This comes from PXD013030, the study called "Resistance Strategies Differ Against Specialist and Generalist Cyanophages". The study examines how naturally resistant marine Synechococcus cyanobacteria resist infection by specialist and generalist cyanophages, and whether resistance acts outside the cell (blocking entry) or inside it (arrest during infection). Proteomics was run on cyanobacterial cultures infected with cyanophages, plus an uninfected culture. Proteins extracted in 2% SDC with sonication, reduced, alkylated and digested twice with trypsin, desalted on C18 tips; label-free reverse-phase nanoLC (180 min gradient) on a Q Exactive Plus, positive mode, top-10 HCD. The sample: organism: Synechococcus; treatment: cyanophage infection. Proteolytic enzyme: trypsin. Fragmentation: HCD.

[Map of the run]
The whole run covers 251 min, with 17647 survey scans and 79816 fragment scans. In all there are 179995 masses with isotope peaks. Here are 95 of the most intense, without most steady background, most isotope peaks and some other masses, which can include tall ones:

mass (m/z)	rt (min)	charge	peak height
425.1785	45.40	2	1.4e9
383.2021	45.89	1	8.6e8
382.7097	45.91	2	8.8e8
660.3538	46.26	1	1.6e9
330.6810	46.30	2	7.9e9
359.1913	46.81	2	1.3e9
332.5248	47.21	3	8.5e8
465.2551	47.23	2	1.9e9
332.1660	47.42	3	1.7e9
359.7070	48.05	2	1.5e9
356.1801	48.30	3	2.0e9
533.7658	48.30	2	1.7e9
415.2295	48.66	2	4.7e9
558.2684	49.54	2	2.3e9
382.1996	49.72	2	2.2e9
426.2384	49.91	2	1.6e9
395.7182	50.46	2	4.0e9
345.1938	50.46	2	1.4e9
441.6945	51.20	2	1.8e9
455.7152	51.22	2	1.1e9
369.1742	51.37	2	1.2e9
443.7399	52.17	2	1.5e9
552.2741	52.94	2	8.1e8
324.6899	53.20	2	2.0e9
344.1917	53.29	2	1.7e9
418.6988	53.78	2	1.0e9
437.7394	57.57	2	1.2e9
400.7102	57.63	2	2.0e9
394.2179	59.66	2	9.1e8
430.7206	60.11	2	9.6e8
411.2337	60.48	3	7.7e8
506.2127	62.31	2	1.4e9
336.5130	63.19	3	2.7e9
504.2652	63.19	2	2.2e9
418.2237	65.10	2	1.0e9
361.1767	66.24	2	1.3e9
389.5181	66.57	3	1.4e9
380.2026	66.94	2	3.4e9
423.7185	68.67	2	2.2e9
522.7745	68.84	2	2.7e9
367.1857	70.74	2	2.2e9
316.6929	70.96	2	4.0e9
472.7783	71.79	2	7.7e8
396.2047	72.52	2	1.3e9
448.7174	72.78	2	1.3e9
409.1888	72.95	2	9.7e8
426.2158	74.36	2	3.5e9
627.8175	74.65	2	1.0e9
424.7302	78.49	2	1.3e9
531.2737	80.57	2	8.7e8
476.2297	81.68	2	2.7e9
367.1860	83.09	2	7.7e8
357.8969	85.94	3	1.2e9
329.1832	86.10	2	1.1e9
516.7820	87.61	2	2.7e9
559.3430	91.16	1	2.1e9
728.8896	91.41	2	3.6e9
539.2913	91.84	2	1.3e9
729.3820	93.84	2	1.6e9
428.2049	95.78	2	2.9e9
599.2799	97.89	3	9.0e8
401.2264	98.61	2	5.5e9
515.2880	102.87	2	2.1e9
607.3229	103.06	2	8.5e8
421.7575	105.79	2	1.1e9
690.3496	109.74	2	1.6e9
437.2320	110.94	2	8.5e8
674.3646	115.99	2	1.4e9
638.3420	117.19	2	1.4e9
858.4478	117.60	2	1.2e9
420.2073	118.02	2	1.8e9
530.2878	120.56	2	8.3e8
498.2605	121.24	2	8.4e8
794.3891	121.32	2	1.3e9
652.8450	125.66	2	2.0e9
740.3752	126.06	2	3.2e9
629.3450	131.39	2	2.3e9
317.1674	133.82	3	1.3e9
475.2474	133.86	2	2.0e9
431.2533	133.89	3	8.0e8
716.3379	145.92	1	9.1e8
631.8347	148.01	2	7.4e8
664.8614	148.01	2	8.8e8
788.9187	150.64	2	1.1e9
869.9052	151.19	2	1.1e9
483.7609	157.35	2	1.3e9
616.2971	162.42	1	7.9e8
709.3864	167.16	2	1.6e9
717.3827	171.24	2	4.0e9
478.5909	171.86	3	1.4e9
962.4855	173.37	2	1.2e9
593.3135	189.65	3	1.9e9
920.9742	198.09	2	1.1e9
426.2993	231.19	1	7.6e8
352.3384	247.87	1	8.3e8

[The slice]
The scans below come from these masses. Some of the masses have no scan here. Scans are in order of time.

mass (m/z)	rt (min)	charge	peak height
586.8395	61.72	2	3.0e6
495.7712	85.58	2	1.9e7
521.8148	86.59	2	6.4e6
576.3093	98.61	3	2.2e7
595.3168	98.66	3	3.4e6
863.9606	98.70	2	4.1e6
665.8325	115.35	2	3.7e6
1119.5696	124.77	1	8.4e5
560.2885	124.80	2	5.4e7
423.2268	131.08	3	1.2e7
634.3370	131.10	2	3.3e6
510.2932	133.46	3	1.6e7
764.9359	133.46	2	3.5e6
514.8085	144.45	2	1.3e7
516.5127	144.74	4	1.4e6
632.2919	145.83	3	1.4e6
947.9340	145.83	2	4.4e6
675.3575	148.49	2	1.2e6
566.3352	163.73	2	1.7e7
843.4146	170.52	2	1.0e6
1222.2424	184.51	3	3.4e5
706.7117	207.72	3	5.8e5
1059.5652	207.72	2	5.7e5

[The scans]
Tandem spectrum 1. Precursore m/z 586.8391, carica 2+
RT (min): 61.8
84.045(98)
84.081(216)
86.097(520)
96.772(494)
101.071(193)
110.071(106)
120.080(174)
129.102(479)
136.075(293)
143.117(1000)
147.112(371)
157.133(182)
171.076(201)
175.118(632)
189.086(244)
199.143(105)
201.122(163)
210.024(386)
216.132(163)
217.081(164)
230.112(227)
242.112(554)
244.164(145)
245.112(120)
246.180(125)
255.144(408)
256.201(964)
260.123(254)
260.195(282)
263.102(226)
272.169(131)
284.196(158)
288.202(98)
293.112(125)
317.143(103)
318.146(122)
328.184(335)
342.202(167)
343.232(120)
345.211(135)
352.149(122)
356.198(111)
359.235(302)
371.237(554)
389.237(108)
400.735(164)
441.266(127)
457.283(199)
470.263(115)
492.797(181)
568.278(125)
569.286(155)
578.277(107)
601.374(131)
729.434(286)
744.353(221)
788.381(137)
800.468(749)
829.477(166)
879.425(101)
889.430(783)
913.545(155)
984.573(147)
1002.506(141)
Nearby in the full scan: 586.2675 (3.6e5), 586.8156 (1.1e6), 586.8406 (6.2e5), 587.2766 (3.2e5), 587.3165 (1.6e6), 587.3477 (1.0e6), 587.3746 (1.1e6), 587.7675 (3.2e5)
Candidate: STAIAQQK[+57.0215]IR (75%)
Assigned peaks:
84.045 immonium Q-NH3
86.097 immonium L/I
101.071 immonium Q
171.076 b2-H2O
175.118 y1
189.086 b2
242.112 b3-H2O
260.123 b3
288.202 y2
400.735 y6^2+
457.283 y7^2+
492.797 y8^2+
601.374 y4
729.434 y5
800.468 y6
913.545 y7
984.573 y8

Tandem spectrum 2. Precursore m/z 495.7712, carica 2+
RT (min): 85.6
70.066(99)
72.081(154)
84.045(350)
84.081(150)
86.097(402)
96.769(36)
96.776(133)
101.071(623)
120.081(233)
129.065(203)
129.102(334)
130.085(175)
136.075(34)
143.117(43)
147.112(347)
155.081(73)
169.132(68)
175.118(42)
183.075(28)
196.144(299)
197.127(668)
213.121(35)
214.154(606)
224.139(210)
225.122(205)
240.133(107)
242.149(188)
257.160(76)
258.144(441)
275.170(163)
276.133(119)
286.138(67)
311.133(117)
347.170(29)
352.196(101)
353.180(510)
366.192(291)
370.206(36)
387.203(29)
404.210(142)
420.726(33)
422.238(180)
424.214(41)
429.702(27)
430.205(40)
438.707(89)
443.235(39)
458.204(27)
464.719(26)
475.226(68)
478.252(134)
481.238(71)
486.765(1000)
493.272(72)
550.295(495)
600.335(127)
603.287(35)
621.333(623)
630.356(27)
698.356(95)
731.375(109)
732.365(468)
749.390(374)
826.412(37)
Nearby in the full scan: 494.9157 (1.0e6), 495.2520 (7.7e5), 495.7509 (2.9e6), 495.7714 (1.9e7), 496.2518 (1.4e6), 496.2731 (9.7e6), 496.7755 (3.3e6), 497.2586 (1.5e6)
Candidate: no confident match

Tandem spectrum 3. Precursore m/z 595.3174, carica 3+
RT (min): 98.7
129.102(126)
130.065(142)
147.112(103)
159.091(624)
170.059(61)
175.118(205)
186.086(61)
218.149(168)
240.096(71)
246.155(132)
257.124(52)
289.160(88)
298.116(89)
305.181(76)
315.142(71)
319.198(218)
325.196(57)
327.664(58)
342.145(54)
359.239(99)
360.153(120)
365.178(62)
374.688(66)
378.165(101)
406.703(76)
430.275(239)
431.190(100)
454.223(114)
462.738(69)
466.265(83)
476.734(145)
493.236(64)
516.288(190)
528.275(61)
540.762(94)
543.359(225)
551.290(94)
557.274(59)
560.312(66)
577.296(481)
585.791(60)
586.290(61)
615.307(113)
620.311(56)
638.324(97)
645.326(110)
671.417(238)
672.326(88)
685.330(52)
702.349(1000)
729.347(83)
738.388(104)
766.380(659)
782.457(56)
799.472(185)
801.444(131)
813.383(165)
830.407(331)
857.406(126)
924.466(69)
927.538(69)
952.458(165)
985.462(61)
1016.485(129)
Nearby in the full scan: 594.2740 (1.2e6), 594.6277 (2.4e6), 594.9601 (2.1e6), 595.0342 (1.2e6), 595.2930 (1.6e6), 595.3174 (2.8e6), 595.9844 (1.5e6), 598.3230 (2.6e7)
Candidate: KGGD[+57.0215]LSGGQQQQLAIAR (45%); alternatively K[+57.0215]GGDLSGGQQQQLAIAR (15%); alternatively [+57.0215]-KGGDLSGGQQQQLAIAR (10%)
Positional isomers that this scan does not fully resolve.
Assigned peaks, taking the likeliest candidate:
175.118 y1
246.155 y2
327.664 b7-H2O^2+
359.239 y3
365.178 b8^2+
430.275 y4
493.236 b10^2+
528.275 b5
543.359 y5
615.307 b6
671.417 y6
672.326 b7
729.347 b8
799.472 y7
857.406 b9
927.538 y8
985.462 b10

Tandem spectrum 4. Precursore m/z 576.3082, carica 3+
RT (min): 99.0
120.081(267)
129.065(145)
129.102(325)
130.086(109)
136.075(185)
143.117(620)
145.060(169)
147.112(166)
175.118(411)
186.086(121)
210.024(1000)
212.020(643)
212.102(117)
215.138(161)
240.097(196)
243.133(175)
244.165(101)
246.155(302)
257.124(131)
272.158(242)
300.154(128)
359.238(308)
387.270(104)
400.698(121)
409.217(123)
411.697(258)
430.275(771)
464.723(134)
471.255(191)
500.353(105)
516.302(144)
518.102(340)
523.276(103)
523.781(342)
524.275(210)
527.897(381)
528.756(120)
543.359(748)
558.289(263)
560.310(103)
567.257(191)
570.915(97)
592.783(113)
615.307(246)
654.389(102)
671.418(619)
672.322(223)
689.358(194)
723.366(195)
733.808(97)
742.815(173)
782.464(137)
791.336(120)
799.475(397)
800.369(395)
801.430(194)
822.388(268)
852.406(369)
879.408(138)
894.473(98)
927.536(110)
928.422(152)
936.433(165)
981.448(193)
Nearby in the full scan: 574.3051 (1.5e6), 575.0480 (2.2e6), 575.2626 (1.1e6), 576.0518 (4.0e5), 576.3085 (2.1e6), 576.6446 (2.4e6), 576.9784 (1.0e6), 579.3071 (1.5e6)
Candidate: KGGDLSGGQQQQLAIAR (99%)
Assigned peaks:
175.118 y1
246.155 y2
359.238 y3
400.698 b9^2+
430.275 y4
464.723 b10^2+
471.255 b5
528.756 b11^2+
543.359 y5
558.289 b6
592.783 b12^2+
615.307 b7
654.389 y6-NH3
671.418 y6
672.322 b8
799.475 y7
927.536 y8

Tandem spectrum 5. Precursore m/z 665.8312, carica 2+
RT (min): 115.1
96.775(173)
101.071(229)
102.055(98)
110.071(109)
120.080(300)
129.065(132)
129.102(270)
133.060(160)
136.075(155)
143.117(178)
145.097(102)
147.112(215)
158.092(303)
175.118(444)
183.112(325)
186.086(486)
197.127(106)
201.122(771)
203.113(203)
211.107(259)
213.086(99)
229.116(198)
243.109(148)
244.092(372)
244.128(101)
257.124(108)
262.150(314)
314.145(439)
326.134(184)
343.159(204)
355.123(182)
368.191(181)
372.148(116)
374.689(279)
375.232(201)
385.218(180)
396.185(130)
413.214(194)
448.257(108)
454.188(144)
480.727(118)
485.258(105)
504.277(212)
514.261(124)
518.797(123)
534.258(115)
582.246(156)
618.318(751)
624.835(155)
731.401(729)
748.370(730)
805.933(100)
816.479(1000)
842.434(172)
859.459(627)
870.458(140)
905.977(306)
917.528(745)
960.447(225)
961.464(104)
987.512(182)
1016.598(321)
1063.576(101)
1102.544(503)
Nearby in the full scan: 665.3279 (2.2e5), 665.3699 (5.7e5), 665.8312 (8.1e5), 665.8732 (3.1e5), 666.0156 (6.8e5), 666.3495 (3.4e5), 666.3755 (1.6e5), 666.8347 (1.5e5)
Candidate: EVDQQLNELSR (99%)
Assigned peaks:
101.071 immonium Q
102.055 a1
158.092 y1-NH3
175.118 y1
201.122 a2
211.107 b2-H2O
229.116 b2
262.150 y2
326.134 b3-H2O
343.159 internal VDQ
372.148 internal DQQ
375.232 y3
454.188 b4-H2O
485.258 y8-H2O^2+
504.277 y4
582.246 b5-H2O
618.318 y5
731.401 y6
842.434 y7-NH3
859.459 y7
987.512 y8
1102.544 y9

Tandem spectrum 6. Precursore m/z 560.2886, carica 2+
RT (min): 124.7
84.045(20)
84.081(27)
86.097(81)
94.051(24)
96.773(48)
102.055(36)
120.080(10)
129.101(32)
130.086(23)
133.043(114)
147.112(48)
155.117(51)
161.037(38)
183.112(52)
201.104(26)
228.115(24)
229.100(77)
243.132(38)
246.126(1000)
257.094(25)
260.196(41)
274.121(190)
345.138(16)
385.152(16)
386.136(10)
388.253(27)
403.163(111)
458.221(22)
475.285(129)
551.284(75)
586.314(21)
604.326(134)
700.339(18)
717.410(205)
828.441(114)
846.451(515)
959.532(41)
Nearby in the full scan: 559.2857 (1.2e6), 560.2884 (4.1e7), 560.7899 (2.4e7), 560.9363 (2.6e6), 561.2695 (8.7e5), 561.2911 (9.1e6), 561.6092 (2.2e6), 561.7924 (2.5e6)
Candidate: C[+57.0215]IELESQLK (99%)
Assigned peaks:
84.045 immonium E-H2O
84.081 immonium K-NH3
86.097 immonium L/I
102.055 immonium E
129.101 y1-H2O
130.086 y1-NH3
133.043 a1
147.112 y1
243.132 internal IE
246.126 a2
260.196 y2
274.121 b2
345.138 internal ESQ
385.152 b3-H2O
388.253 y3
403.163 b3
458.221 internal LESQ
475.285 y4
551.284 parent-H2O^2+
586.314 y5-H2O
604.326 y5
717.410 y6
828.441 y7-H2O
846.451 y7
959.532 y8

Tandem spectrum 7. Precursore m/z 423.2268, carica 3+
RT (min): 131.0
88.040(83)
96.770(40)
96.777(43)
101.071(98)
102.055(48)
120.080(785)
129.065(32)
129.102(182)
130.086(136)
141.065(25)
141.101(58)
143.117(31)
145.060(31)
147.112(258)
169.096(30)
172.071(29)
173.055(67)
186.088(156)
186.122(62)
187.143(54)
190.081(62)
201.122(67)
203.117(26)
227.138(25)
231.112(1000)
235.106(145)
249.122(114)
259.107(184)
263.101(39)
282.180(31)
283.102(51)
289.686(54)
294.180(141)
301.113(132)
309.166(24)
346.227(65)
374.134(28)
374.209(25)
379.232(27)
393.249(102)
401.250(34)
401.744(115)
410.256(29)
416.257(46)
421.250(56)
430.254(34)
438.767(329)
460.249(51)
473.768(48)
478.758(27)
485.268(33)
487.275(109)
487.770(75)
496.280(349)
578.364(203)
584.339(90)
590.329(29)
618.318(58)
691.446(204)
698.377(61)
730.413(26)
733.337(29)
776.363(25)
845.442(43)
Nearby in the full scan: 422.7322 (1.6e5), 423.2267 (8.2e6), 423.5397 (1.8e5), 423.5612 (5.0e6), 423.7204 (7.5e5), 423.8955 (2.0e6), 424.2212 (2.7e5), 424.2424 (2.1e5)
Candidate: EFDGQIK[+57.0215]VFK (90%)
Assigned peaks:
88.040 immonium D
101.071 immonium Q
102.055 a1
120.080 immonium F
129.102 y1-H2O
130.086 y1-NH3
145.060 internal DG-CO
147.112 y1
173.055 internal DG
186.088 internal GQ
235.106 internal FD-CO
249.122 a2
259.107 b2-H2O
263.101 internal FD
289.686 y4^2+
294.180 y2
301.113 internal DGQ
346.227 y5^2+
374.134 b3-H2O
393.249 y3
401.744 y6-NH3^2+
410.256 y6^2+
430.254 y7-NH3^2+
438.767 y7^2+
487.275 y8-H2O^2+
487.770 y8-NH3^2+
496.280 y8^2+
578.364 y4
691.446 y5

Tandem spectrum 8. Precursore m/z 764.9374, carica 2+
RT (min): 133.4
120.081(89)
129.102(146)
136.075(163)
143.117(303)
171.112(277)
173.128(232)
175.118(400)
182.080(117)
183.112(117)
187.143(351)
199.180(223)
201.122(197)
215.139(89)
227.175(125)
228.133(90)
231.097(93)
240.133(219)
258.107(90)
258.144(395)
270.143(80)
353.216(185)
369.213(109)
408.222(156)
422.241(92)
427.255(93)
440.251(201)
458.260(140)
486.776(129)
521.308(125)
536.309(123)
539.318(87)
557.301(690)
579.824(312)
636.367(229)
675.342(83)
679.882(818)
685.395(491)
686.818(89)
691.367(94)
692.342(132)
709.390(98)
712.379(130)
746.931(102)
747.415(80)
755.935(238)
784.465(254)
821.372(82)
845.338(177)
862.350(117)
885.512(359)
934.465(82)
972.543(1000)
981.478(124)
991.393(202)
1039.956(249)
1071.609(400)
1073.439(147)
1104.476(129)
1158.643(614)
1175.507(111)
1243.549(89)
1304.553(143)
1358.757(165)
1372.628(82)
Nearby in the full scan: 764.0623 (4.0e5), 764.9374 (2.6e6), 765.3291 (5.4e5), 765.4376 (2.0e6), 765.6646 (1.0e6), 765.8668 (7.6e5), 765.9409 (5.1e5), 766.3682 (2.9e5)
Candidate: AVSLSVSTVKPLGDR (99%)
Assigned peaks:
143.117 a2
171.112 b2
173.128 internal SL-CO
175.118 y1
183.112 internal SL-H2O
201.122 internal SL
240.133 b3-H2O
258.144 b3
353.216 b4-H2O
440.251 b5-H2O
458.260 b5
486.776 y9^2+
536.309 y10^2+
539.318 b6-H2O
557.301 y5
579.824 y11^2+
636.367 y12^2+
679.882 y13^2+
685.395 y6
755.935 parent-H2O^2+
784.465 y7
885.512 y8
972.543 y9
1071.609 y10
1158.643 y11
1358.757 y13

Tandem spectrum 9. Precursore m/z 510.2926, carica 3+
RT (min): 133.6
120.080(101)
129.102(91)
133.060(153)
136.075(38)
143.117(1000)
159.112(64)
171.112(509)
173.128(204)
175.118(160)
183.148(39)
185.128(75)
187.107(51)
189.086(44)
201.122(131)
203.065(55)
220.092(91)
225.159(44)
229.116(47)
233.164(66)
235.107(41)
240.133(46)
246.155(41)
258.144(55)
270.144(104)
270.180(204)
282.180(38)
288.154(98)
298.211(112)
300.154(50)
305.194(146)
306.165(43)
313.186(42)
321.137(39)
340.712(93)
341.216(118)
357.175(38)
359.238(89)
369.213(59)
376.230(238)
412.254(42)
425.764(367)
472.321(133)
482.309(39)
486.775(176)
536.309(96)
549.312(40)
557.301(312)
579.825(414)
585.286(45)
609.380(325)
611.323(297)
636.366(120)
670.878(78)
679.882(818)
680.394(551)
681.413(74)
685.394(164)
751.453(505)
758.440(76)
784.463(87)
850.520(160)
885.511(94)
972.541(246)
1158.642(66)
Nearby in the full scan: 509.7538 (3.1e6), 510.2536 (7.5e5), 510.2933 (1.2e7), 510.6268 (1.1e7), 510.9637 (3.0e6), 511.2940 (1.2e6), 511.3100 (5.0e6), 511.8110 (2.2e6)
Same neutral mass as scan 8, at another charge and at about the same time. Shared peaks include that scan's y8, y9, y9^2+, y10^2+, y11, y11^2+, y12^2+ and y13^2+.
Candidate: AVSLSVSTVKPLGDR (99%)
Assigned peaks:
143.117 a2
159.112 internal VS-CO
171.112 b2
173.128 internal SL-CO
175.118 y1
187.107 internal VS
189.086 internal ST
201.122 internal SL
240.133 b3-H2O
258.144 b3
270.144 internal SLS-H2O
288.154 internal SLS
486.775 y9^2+
536.309 y10^2+
557.301 y5
579.825 y11^2+
636.366 y12^2+
670.878 y13-H2O^2+
679.882 y13^2+
685.394 y6
784.463 y7
885.511 y8
972.541 y9
1158.642 y11

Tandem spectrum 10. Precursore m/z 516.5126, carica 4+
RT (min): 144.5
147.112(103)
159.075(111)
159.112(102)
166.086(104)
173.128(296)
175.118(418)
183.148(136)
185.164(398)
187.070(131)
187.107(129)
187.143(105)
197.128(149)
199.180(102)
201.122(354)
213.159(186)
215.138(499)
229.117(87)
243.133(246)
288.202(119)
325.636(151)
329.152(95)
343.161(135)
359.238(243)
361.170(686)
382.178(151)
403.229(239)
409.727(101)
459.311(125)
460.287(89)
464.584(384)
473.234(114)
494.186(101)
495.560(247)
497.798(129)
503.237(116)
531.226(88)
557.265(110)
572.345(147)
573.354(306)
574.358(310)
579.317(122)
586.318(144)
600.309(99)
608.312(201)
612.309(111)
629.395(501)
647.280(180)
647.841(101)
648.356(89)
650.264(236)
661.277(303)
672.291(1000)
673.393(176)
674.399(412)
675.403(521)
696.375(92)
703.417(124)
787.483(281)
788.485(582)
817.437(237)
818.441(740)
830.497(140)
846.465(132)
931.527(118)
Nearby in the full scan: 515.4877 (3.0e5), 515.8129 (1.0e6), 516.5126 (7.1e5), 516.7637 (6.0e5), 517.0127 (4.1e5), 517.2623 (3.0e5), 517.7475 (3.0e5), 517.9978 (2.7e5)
Candidate: DLDGRDPHYDHLLLVER (99%)
Assigned peaks:
175.118 y1
201.122 a2
229.117 b2
329.152 internal DGR
403.229 y3
464.584 y11^3+
557.265 b5
579.317 y9^2+
612.309 y15^3+
629.395 y5
647.841 y10^2+
650.264 internal PHYDH
661.277 b11^2+
672.291 b6
696.375 y11^2+

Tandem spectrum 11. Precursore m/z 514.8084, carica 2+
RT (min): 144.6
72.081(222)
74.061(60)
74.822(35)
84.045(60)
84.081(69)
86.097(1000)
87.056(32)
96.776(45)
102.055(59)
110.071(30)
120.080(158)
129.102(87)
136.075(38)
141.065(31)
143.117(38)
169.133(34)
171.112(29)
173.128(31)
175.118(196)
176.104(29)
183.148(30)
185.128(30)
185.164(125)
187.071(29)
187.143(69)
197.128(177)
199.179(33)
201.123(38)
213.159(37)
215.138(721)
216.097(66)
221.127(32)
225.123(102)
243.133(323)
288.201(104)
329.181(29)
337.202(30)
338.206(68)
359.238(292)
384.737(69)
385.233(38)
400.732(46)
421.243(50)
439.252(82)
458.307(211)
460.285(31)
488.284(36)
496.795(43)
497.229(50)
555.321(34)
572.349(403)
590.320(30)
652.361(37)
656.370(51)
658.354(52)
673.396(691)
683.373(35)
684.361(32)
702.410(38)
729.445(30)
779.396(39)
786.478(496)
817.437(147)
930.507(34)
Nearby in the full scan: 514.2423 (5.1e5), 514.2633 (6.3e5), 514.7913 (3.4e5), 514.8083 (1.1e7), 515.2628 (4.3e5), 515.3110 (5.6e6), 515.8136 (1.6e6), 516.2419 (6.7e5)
Candidate: ELLTNVALR (99%)
Assigned peaks:
72.081 immonium V
74.061 immonium T
84.045 immonium E-H2O
86.097 immonium L/I
87.056 immonium N
102.055 a1
143.117 internal VA-CO
171.112 internal VA
175.118 y1
185.128 internal AL
215.138 a2
216.097 internal TN
225.123 b2-H2O
243.133 b2
288.201 y2
329.181 internal LTN
337.202 y6^2+
338.206 b3-H2O
359.238 y3
384.737 y7-H2O^2+
385.233 y7-NH3^2+
439.252 b4-H2O
458.307 y4
555.321 y5-NH3
572.349 y5
652.361 b6-H2O
656.370 y6-NH3
673.396 y6
786.478 y7

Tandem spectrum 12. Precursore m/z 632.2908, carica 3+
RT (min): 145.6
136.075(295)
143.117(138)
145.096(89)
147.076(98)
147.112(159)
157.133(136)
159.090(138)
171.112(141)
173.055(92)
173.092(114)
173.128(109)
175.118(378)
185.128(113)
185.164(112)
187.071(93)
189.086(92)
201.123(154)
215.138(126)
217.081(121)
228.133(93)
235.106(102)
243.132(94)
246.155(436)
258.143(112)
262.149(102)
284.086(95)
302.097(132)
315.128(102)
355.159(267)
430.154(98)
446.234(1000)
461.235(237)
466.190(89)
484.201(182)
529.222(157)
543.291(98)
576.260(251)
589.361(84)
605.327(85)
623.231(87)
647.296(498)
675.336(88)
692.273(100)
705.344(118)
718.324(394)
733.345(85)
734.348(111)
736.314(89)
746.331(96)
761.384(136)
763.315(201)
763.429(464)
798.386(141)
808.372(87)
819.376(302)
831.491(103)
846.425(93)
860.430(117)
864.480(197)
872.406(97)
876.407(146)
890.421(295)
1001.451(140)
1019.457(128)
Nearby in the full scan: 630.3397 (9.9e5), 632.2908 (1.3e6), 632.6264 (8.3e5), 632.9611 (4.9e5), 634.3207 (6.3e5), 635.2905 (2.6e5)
Candidate: DGEQVYAIEATAADGEQK (99%)
Assigned peaks:
136.075 immonium Y
147.112 y1
173.055 b2
258.143 y2-NH3
284.086 b3-H2O
302.097 b3
315.128 internal GEQ
430.154 b4
461.235 y4
529.222 b5
576.260 y5
647.296 y6
763.315 b7
819.376 y8
872.406 y9-H2O
876.407 b8
890.421 y9
1001.451 y10-H2O
1019.457 y10

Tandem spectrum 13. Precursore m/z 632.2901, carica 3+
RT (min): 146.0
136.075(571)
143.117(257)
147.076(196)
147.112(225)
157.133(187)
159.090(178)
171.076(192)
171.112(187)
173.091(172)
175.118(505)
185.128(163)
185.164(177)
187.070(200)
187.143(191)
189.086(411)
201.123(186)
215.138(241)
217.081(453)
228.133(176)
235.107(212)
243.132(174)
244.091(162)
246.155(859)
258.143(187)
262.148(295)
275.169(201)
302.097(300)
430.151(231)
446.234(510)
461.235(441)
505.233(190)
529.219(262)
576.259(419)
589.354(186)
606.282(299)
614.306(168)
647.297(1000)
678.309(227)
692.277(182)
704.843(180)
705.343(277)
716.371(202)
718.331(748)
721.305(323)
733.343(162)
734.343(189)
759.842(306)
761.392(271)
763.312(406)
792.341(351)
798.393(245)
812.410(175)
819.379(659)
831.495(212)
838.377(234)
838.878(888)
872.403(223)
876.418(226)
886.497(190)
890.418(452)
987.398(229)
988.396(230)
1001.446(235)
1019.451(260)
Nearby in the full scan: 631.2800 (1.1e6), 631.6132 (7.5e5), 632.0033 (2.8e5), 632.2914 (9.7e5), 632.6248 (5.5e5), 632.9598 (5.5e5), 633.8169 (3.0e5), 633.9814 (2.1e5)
The same precursor as scan 12 and at about the same time. Recurring here: scan 12's b8, y1, y4, y5, y6, y8, y9 and y10.
Candidate: DGEQVYAIEATAADGEQK (99%)
Assigned peaks:
136.075 immonium Y
147.112 y1
244.091 internal ADG
258.143 y2-NH3
275.169 y2
302.097 b3
430.151 b4
461.235 y4
529.219 b5
576.259 y5
647.297 y6
692.277 b6
718.331 y7
733.343 y14^2+
763.312 b7
819.379 y8
872.403 y9-H2O
876.418 b8
890.418 y9
1001.446 y10-H2O
1019.451 y10

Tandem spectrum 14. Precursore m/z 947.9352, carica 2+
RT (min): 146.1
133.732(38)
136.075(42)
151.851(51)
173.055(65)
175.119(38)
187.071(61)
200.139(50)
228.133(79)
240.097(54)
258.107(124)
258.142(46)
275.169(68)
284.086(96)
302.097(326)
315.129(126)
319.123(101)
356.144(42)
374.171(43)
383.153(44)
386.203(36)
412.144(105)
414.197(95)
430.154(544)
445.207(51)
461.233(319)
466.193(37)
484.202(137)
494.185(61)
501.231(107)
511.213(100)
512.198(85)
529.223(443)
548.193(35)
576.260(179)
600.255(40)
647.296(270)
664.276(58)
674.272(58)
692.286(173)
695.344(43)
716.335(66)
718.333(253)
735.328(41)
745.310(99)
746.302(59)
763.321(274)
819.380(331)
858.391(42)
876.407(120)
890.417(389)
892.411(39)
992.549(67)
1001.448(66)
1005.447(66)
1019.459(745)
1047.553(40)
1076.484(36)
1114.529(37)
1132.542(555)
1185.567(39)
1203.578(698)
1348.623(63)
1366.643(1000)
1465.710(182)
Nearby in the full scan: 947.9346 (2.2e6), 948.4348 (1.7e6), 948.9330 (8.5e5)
The same neutral mass as scan 12, in a different charge state and at about the same time. Recurring here: scan 12's b7, b8, y4, y5, y6, y8, y9 and y10.
Candidate: DGEQVYAIEATAADGEQK (99%)
Assigned peaks:
136.075 immonium Y
173.055 b2
187.071 internal GE
200.139 internal QV-CO
228.133 internal QV
240.097 internal EQ-H2O
258.107 internal EQ
258.142 y2-NH3
275.169 y2
284.086 b3-H2O
302.097 b3
315.129 internal GEQ
386.203 y3-H2O
412.144 b4-H2O
414.197 internal GEQV
430.154 b4
461.233 y4
501.231 y10-H2O^2+
511.213 b5-H2O
512.198 b5-NH3
529.223 b5
576.260 y5
647.296 y6
674.272 b6-H2O
692.286 b6
718.333 y7
735.328 a7
745.310 b7-H2O
746.302 b7-NH3
763.321 b7
819.380 y8
858.391 b8-H2O
876.407 b8
890.417 y9
1001.448 y10-H2O
1005.447 b9
1019.459 y10
1076.484 b10
1114.529 y11-H2O
1132.542 y11
1185.567 y12-H2O
1203.578 y12
1348.623 y13-H2O
1366.643 y13
1465.710 y14

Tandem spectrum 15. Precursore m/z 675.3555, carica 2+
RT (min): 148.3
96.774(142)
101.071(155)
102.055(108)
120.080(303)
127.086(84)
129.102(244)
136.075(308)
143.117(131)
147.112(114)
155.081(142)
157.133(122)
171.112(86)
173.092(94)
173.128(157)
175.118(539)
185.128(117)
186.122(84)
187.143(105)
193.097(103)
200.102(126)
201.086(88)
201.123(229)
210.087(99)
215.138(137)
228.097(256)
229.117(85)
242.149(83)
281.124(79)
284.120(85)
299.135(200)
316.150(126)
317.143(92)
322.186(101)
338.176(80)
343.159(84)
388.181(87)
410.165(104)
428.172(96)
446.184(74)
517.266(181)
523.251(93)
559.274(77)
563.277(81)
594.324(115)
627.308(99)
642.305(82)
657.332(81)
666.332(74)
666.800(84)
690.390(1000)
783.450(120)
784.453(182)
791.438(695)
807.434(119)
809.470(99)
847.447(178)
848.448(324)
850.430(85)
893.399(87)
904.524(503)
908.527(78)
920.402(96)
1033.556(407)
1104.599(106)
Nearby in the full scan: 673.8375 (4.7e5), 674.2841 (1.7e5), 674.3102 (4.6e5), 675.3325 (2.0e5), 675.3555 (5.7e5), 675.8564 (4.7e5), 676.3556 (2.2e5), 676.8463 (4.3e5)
Candidate: GSTAELTPLAAYR (99%)
Assigned peaks:
102.055 immonium E
136.075 immonium Y
155.081 internal TA-H2O
157.133 internal LA-CO
173.092 internal TA
175.118 y1
185.128 internal LA
187.143 internal LT-CO
201.086 internal AE
215.138 internal LT
228.097 b3-H2O
299.135 b4-H2O
317.143 b4
338.176 y2
428.172 b5-H2O
446.184 b5
559.274 b6
594.324 y11-H2O^2+
642.305 b7-H2O
690.390 y6
791.438 y7
904.524 y8
1033.556 y9
1104.599 y10

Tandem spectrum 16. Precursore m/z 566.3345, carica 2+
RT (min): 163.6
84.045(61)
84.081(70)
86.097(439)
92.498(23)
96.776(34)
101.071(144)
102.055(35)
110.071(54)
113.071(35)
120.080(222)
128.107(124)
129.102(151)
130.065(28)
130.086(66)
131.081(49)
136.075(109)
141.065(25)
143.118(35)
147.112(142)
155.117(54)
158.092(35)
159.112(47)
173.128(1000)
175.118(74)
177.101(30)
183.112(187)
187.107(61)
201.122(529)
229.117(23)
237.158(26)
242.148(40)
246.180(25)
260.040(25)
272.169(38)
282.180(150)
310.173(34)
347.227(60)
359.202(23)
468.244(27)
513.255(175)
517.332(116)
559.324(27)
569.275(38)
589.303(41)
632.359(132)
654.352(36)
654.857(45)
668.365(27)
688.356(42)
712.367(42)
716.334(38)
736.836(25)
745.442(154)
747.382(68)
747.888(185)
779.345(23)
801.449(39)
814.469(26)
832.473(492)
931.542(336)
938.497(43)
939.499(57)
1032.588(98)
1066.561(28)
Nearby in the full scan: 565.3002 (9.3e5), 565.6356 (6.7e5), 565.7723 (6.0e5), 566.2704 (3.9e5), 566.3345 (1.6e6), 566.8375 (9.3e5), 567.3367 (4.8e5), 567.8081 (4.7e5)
Candidate: VTVSLDGLTVK (99%)
Assigned peaks:
84.081 immonium K-NH3
86.097 immonium L/I
129.102 y1-H2O
130.086 y1-NH3
147.112 y1
159.112 internal VS-CO
173.128 a2
183.112 b2-H2O
187.107 internal VS
201.122 b2
229.117 internal LD
246.180 y2
282.180 b3-H2O
347.227 y3
517.332 y5
632.359 y6
745.442 y7
814.469 y8-H2O
832.473 y8
931.542 y9
1032.588 y10
Probable co-eluting peptide: TVADIQQHLESLSPR, charge 3, m/z 565.30; its peaks: y1 175.118, y2 272.169, y3 359.202, y6 688.356, y7 801.449, y8 938.497, y9 1066.561

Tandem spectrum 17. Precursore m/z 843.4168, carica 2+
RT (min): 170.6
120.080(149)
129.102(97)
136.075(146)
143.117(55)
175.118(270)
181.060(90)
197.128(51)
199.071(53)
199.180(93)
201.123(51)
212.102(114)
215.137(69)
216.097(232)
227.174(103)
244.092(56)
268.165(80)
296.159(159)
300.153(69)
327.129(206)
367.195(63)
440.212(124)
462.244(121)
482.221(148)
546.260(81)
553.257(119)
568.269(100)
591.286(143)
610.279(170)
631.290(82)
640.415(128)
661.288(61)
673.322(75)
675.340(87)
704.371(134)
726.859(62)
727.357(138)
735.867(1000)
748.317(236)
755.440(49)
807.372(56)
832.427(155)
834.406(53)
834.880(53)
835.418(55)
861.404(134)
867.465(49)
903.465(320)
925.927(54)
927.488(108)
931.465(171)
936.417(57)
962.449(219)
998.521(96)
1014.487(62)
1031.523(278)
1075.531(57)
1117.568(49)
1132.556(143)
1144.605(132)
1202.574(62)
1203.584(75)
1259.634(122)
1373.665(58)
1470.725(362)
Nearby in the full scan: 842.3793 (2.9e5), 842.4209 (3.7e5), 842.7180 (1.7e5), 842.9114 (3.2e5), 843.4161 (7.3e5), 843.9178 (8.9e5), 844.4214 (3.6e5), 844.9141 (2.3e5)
Candidate: SQPNDLQAQIETWR (99%)
Assigned peaks:
175.118 y1
199.071 b2-NH3
212.102 internal PN
216.097 b2
327.129 internal PND
440.212 internal PNDL
462.244 y3
568.269 internal PNDLQ
591.286 y4
704.371 y5
726.859 y12-H2O^2+
727.357 y12-NH3^2+
735.867 y12^2+
832.427 y6
834.406 parent-H2O^2+
903.465 y7
1014.487 y8-NH3
1031.523 y8
1144.605 y9
1259.634 y10
1373.665 y11
1470.725 y12

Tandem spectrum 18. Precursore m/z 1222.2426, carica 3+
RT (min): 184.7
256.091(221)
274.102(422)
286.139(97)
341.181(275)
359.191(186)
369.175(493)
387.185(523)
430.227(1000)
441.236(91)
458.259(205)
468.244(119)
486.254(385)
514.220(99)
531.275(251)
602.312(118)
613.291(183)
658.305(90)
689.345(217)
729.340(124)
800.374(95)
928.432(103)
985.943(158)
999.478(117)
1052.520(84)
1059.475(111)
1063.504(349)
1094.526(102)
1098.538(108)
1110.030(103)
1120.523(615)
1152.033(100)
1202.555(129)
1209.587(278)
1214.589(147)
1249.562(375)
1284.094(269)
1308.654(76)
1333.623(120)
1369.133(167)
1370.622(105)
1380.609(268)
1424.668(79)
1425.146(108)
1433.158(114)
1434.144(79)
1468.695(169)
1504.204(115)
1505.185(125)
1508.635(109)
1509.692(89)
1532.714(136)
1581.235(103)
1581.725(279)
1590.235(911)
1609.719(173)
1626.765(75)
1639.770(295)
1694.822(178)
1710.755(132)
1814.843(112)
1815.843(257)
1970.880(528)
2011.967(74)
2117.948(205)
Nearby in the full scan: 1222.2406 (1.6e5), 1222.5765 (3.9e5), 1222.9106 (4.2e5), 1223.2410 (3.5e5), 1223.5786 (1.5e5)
Candidate: no peptide assigned

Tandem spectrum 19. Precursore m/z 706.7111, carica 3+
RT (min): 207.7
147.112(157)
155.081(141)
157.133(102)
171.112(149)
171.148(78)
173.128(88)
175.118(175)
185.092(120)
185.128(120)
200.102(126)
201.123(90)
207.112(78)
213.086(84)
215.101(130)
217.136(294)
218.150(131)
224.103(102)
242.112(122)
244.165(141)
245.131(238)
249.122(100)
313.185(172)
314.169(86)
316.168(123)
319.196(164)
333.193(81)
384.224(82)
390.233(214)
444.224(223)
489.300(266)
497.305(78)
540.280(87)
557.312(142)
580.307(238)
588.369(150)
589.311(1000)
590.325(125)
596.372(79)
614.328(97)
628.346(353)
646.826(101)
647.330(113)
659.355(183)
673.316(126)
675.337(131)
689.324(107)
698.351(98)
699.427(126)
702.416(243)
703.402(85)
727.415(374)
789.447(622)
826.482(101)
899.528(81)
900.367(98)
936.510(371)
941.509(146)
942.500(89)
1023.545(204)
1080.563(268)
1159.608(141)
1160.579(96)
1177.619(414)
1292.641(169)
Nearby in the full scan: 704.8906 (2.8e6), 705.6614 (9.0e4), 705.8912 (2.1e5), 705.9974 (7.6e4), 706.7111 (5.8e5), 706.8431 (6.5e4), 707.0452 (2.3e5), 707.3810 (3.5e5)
Candidate: MLAQLAVVDPGSFSNVVATAK (99%)
Assigned peaks:
147.112 y1
155.081 internal PG
157.133 internal LA-CO
171.112 internal AV
185.092 internal DP-CO
185.128 internal LA
200.102 internal AQ
201.123 y2-NH3
213.086 internal DP
215.101 internal VD
217.136 a2
218.150 y2
224.103 internal PGS-H2O
242.112 internal PGS
245.131 b2
313.185 internal LAQ
314.169 internal VVD
316.168 b3
319.196 y3
384.224 internal AQLA
390.233 y4
444.224 b4
489.300 y5
540.280 b5-NH3
557.312 b5
580.307 y12-H2O^2+
588.369 y6
589.311 y12^2+
628.346 b6
646.826 y13^2+
647.330 y13^2+ isotope
702.416 y7
727.415 b7
789.447 y8
826.482 b8
936.510 y9
941.509 b9
1023.545 y10
1080.563 y11
1159.608 y12-H2O
1177.619 y12
1292.641 y13

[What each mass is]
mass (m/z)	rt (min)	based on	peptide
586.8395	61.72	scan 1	STAIAQQK[+57.0215]IR (uncertain)
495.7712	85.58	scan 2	unlabelled
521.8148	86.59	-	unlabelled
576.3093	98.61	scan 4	KGGDLSGGQQQQLAIAR
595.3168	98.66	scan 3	KGGD[+57.0215]LSGGQQQQLAIAR (only a guess)
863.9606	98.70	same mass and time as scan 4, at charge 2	KGGDLSGGQQQQLAIAR
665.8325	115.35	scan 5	EVDQQLNELSR
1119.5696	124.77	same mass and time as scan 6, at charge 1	C[+57.0215]IELESQLK
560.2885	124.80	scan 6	C[+57.0215]IELESQLK
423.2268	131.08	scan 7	EFDGQIK[+57.0215]VFK
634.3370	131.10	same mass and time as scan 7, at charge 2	EFDGQIK[+57.0215]VFK
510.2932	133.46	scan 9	AVSLSVSTVKPLGDR
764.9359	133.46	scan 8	AVSLSVSTVKPLGDR
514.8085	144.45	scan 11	ELLTNVALR
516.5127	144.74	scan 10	DLDGRDPHYDHLLLVER
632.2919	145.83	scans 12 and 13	DGEQVYAIEATAADGEQK
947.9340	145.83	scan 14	DGEQVYAIEATAADGEQK
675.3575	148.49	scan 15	GSTAELTPLAAYR
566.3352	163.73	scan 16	VTVSLDGLTVK
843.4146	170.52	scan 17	SQPNDLQAQIETWR
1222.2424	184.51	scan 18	unlabelled
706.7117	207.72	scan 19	MLAQLAVVDPGSFSNVVATAK
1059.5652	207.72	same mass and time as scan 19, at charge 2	MLAQLAVVDPGSFSNVVATAK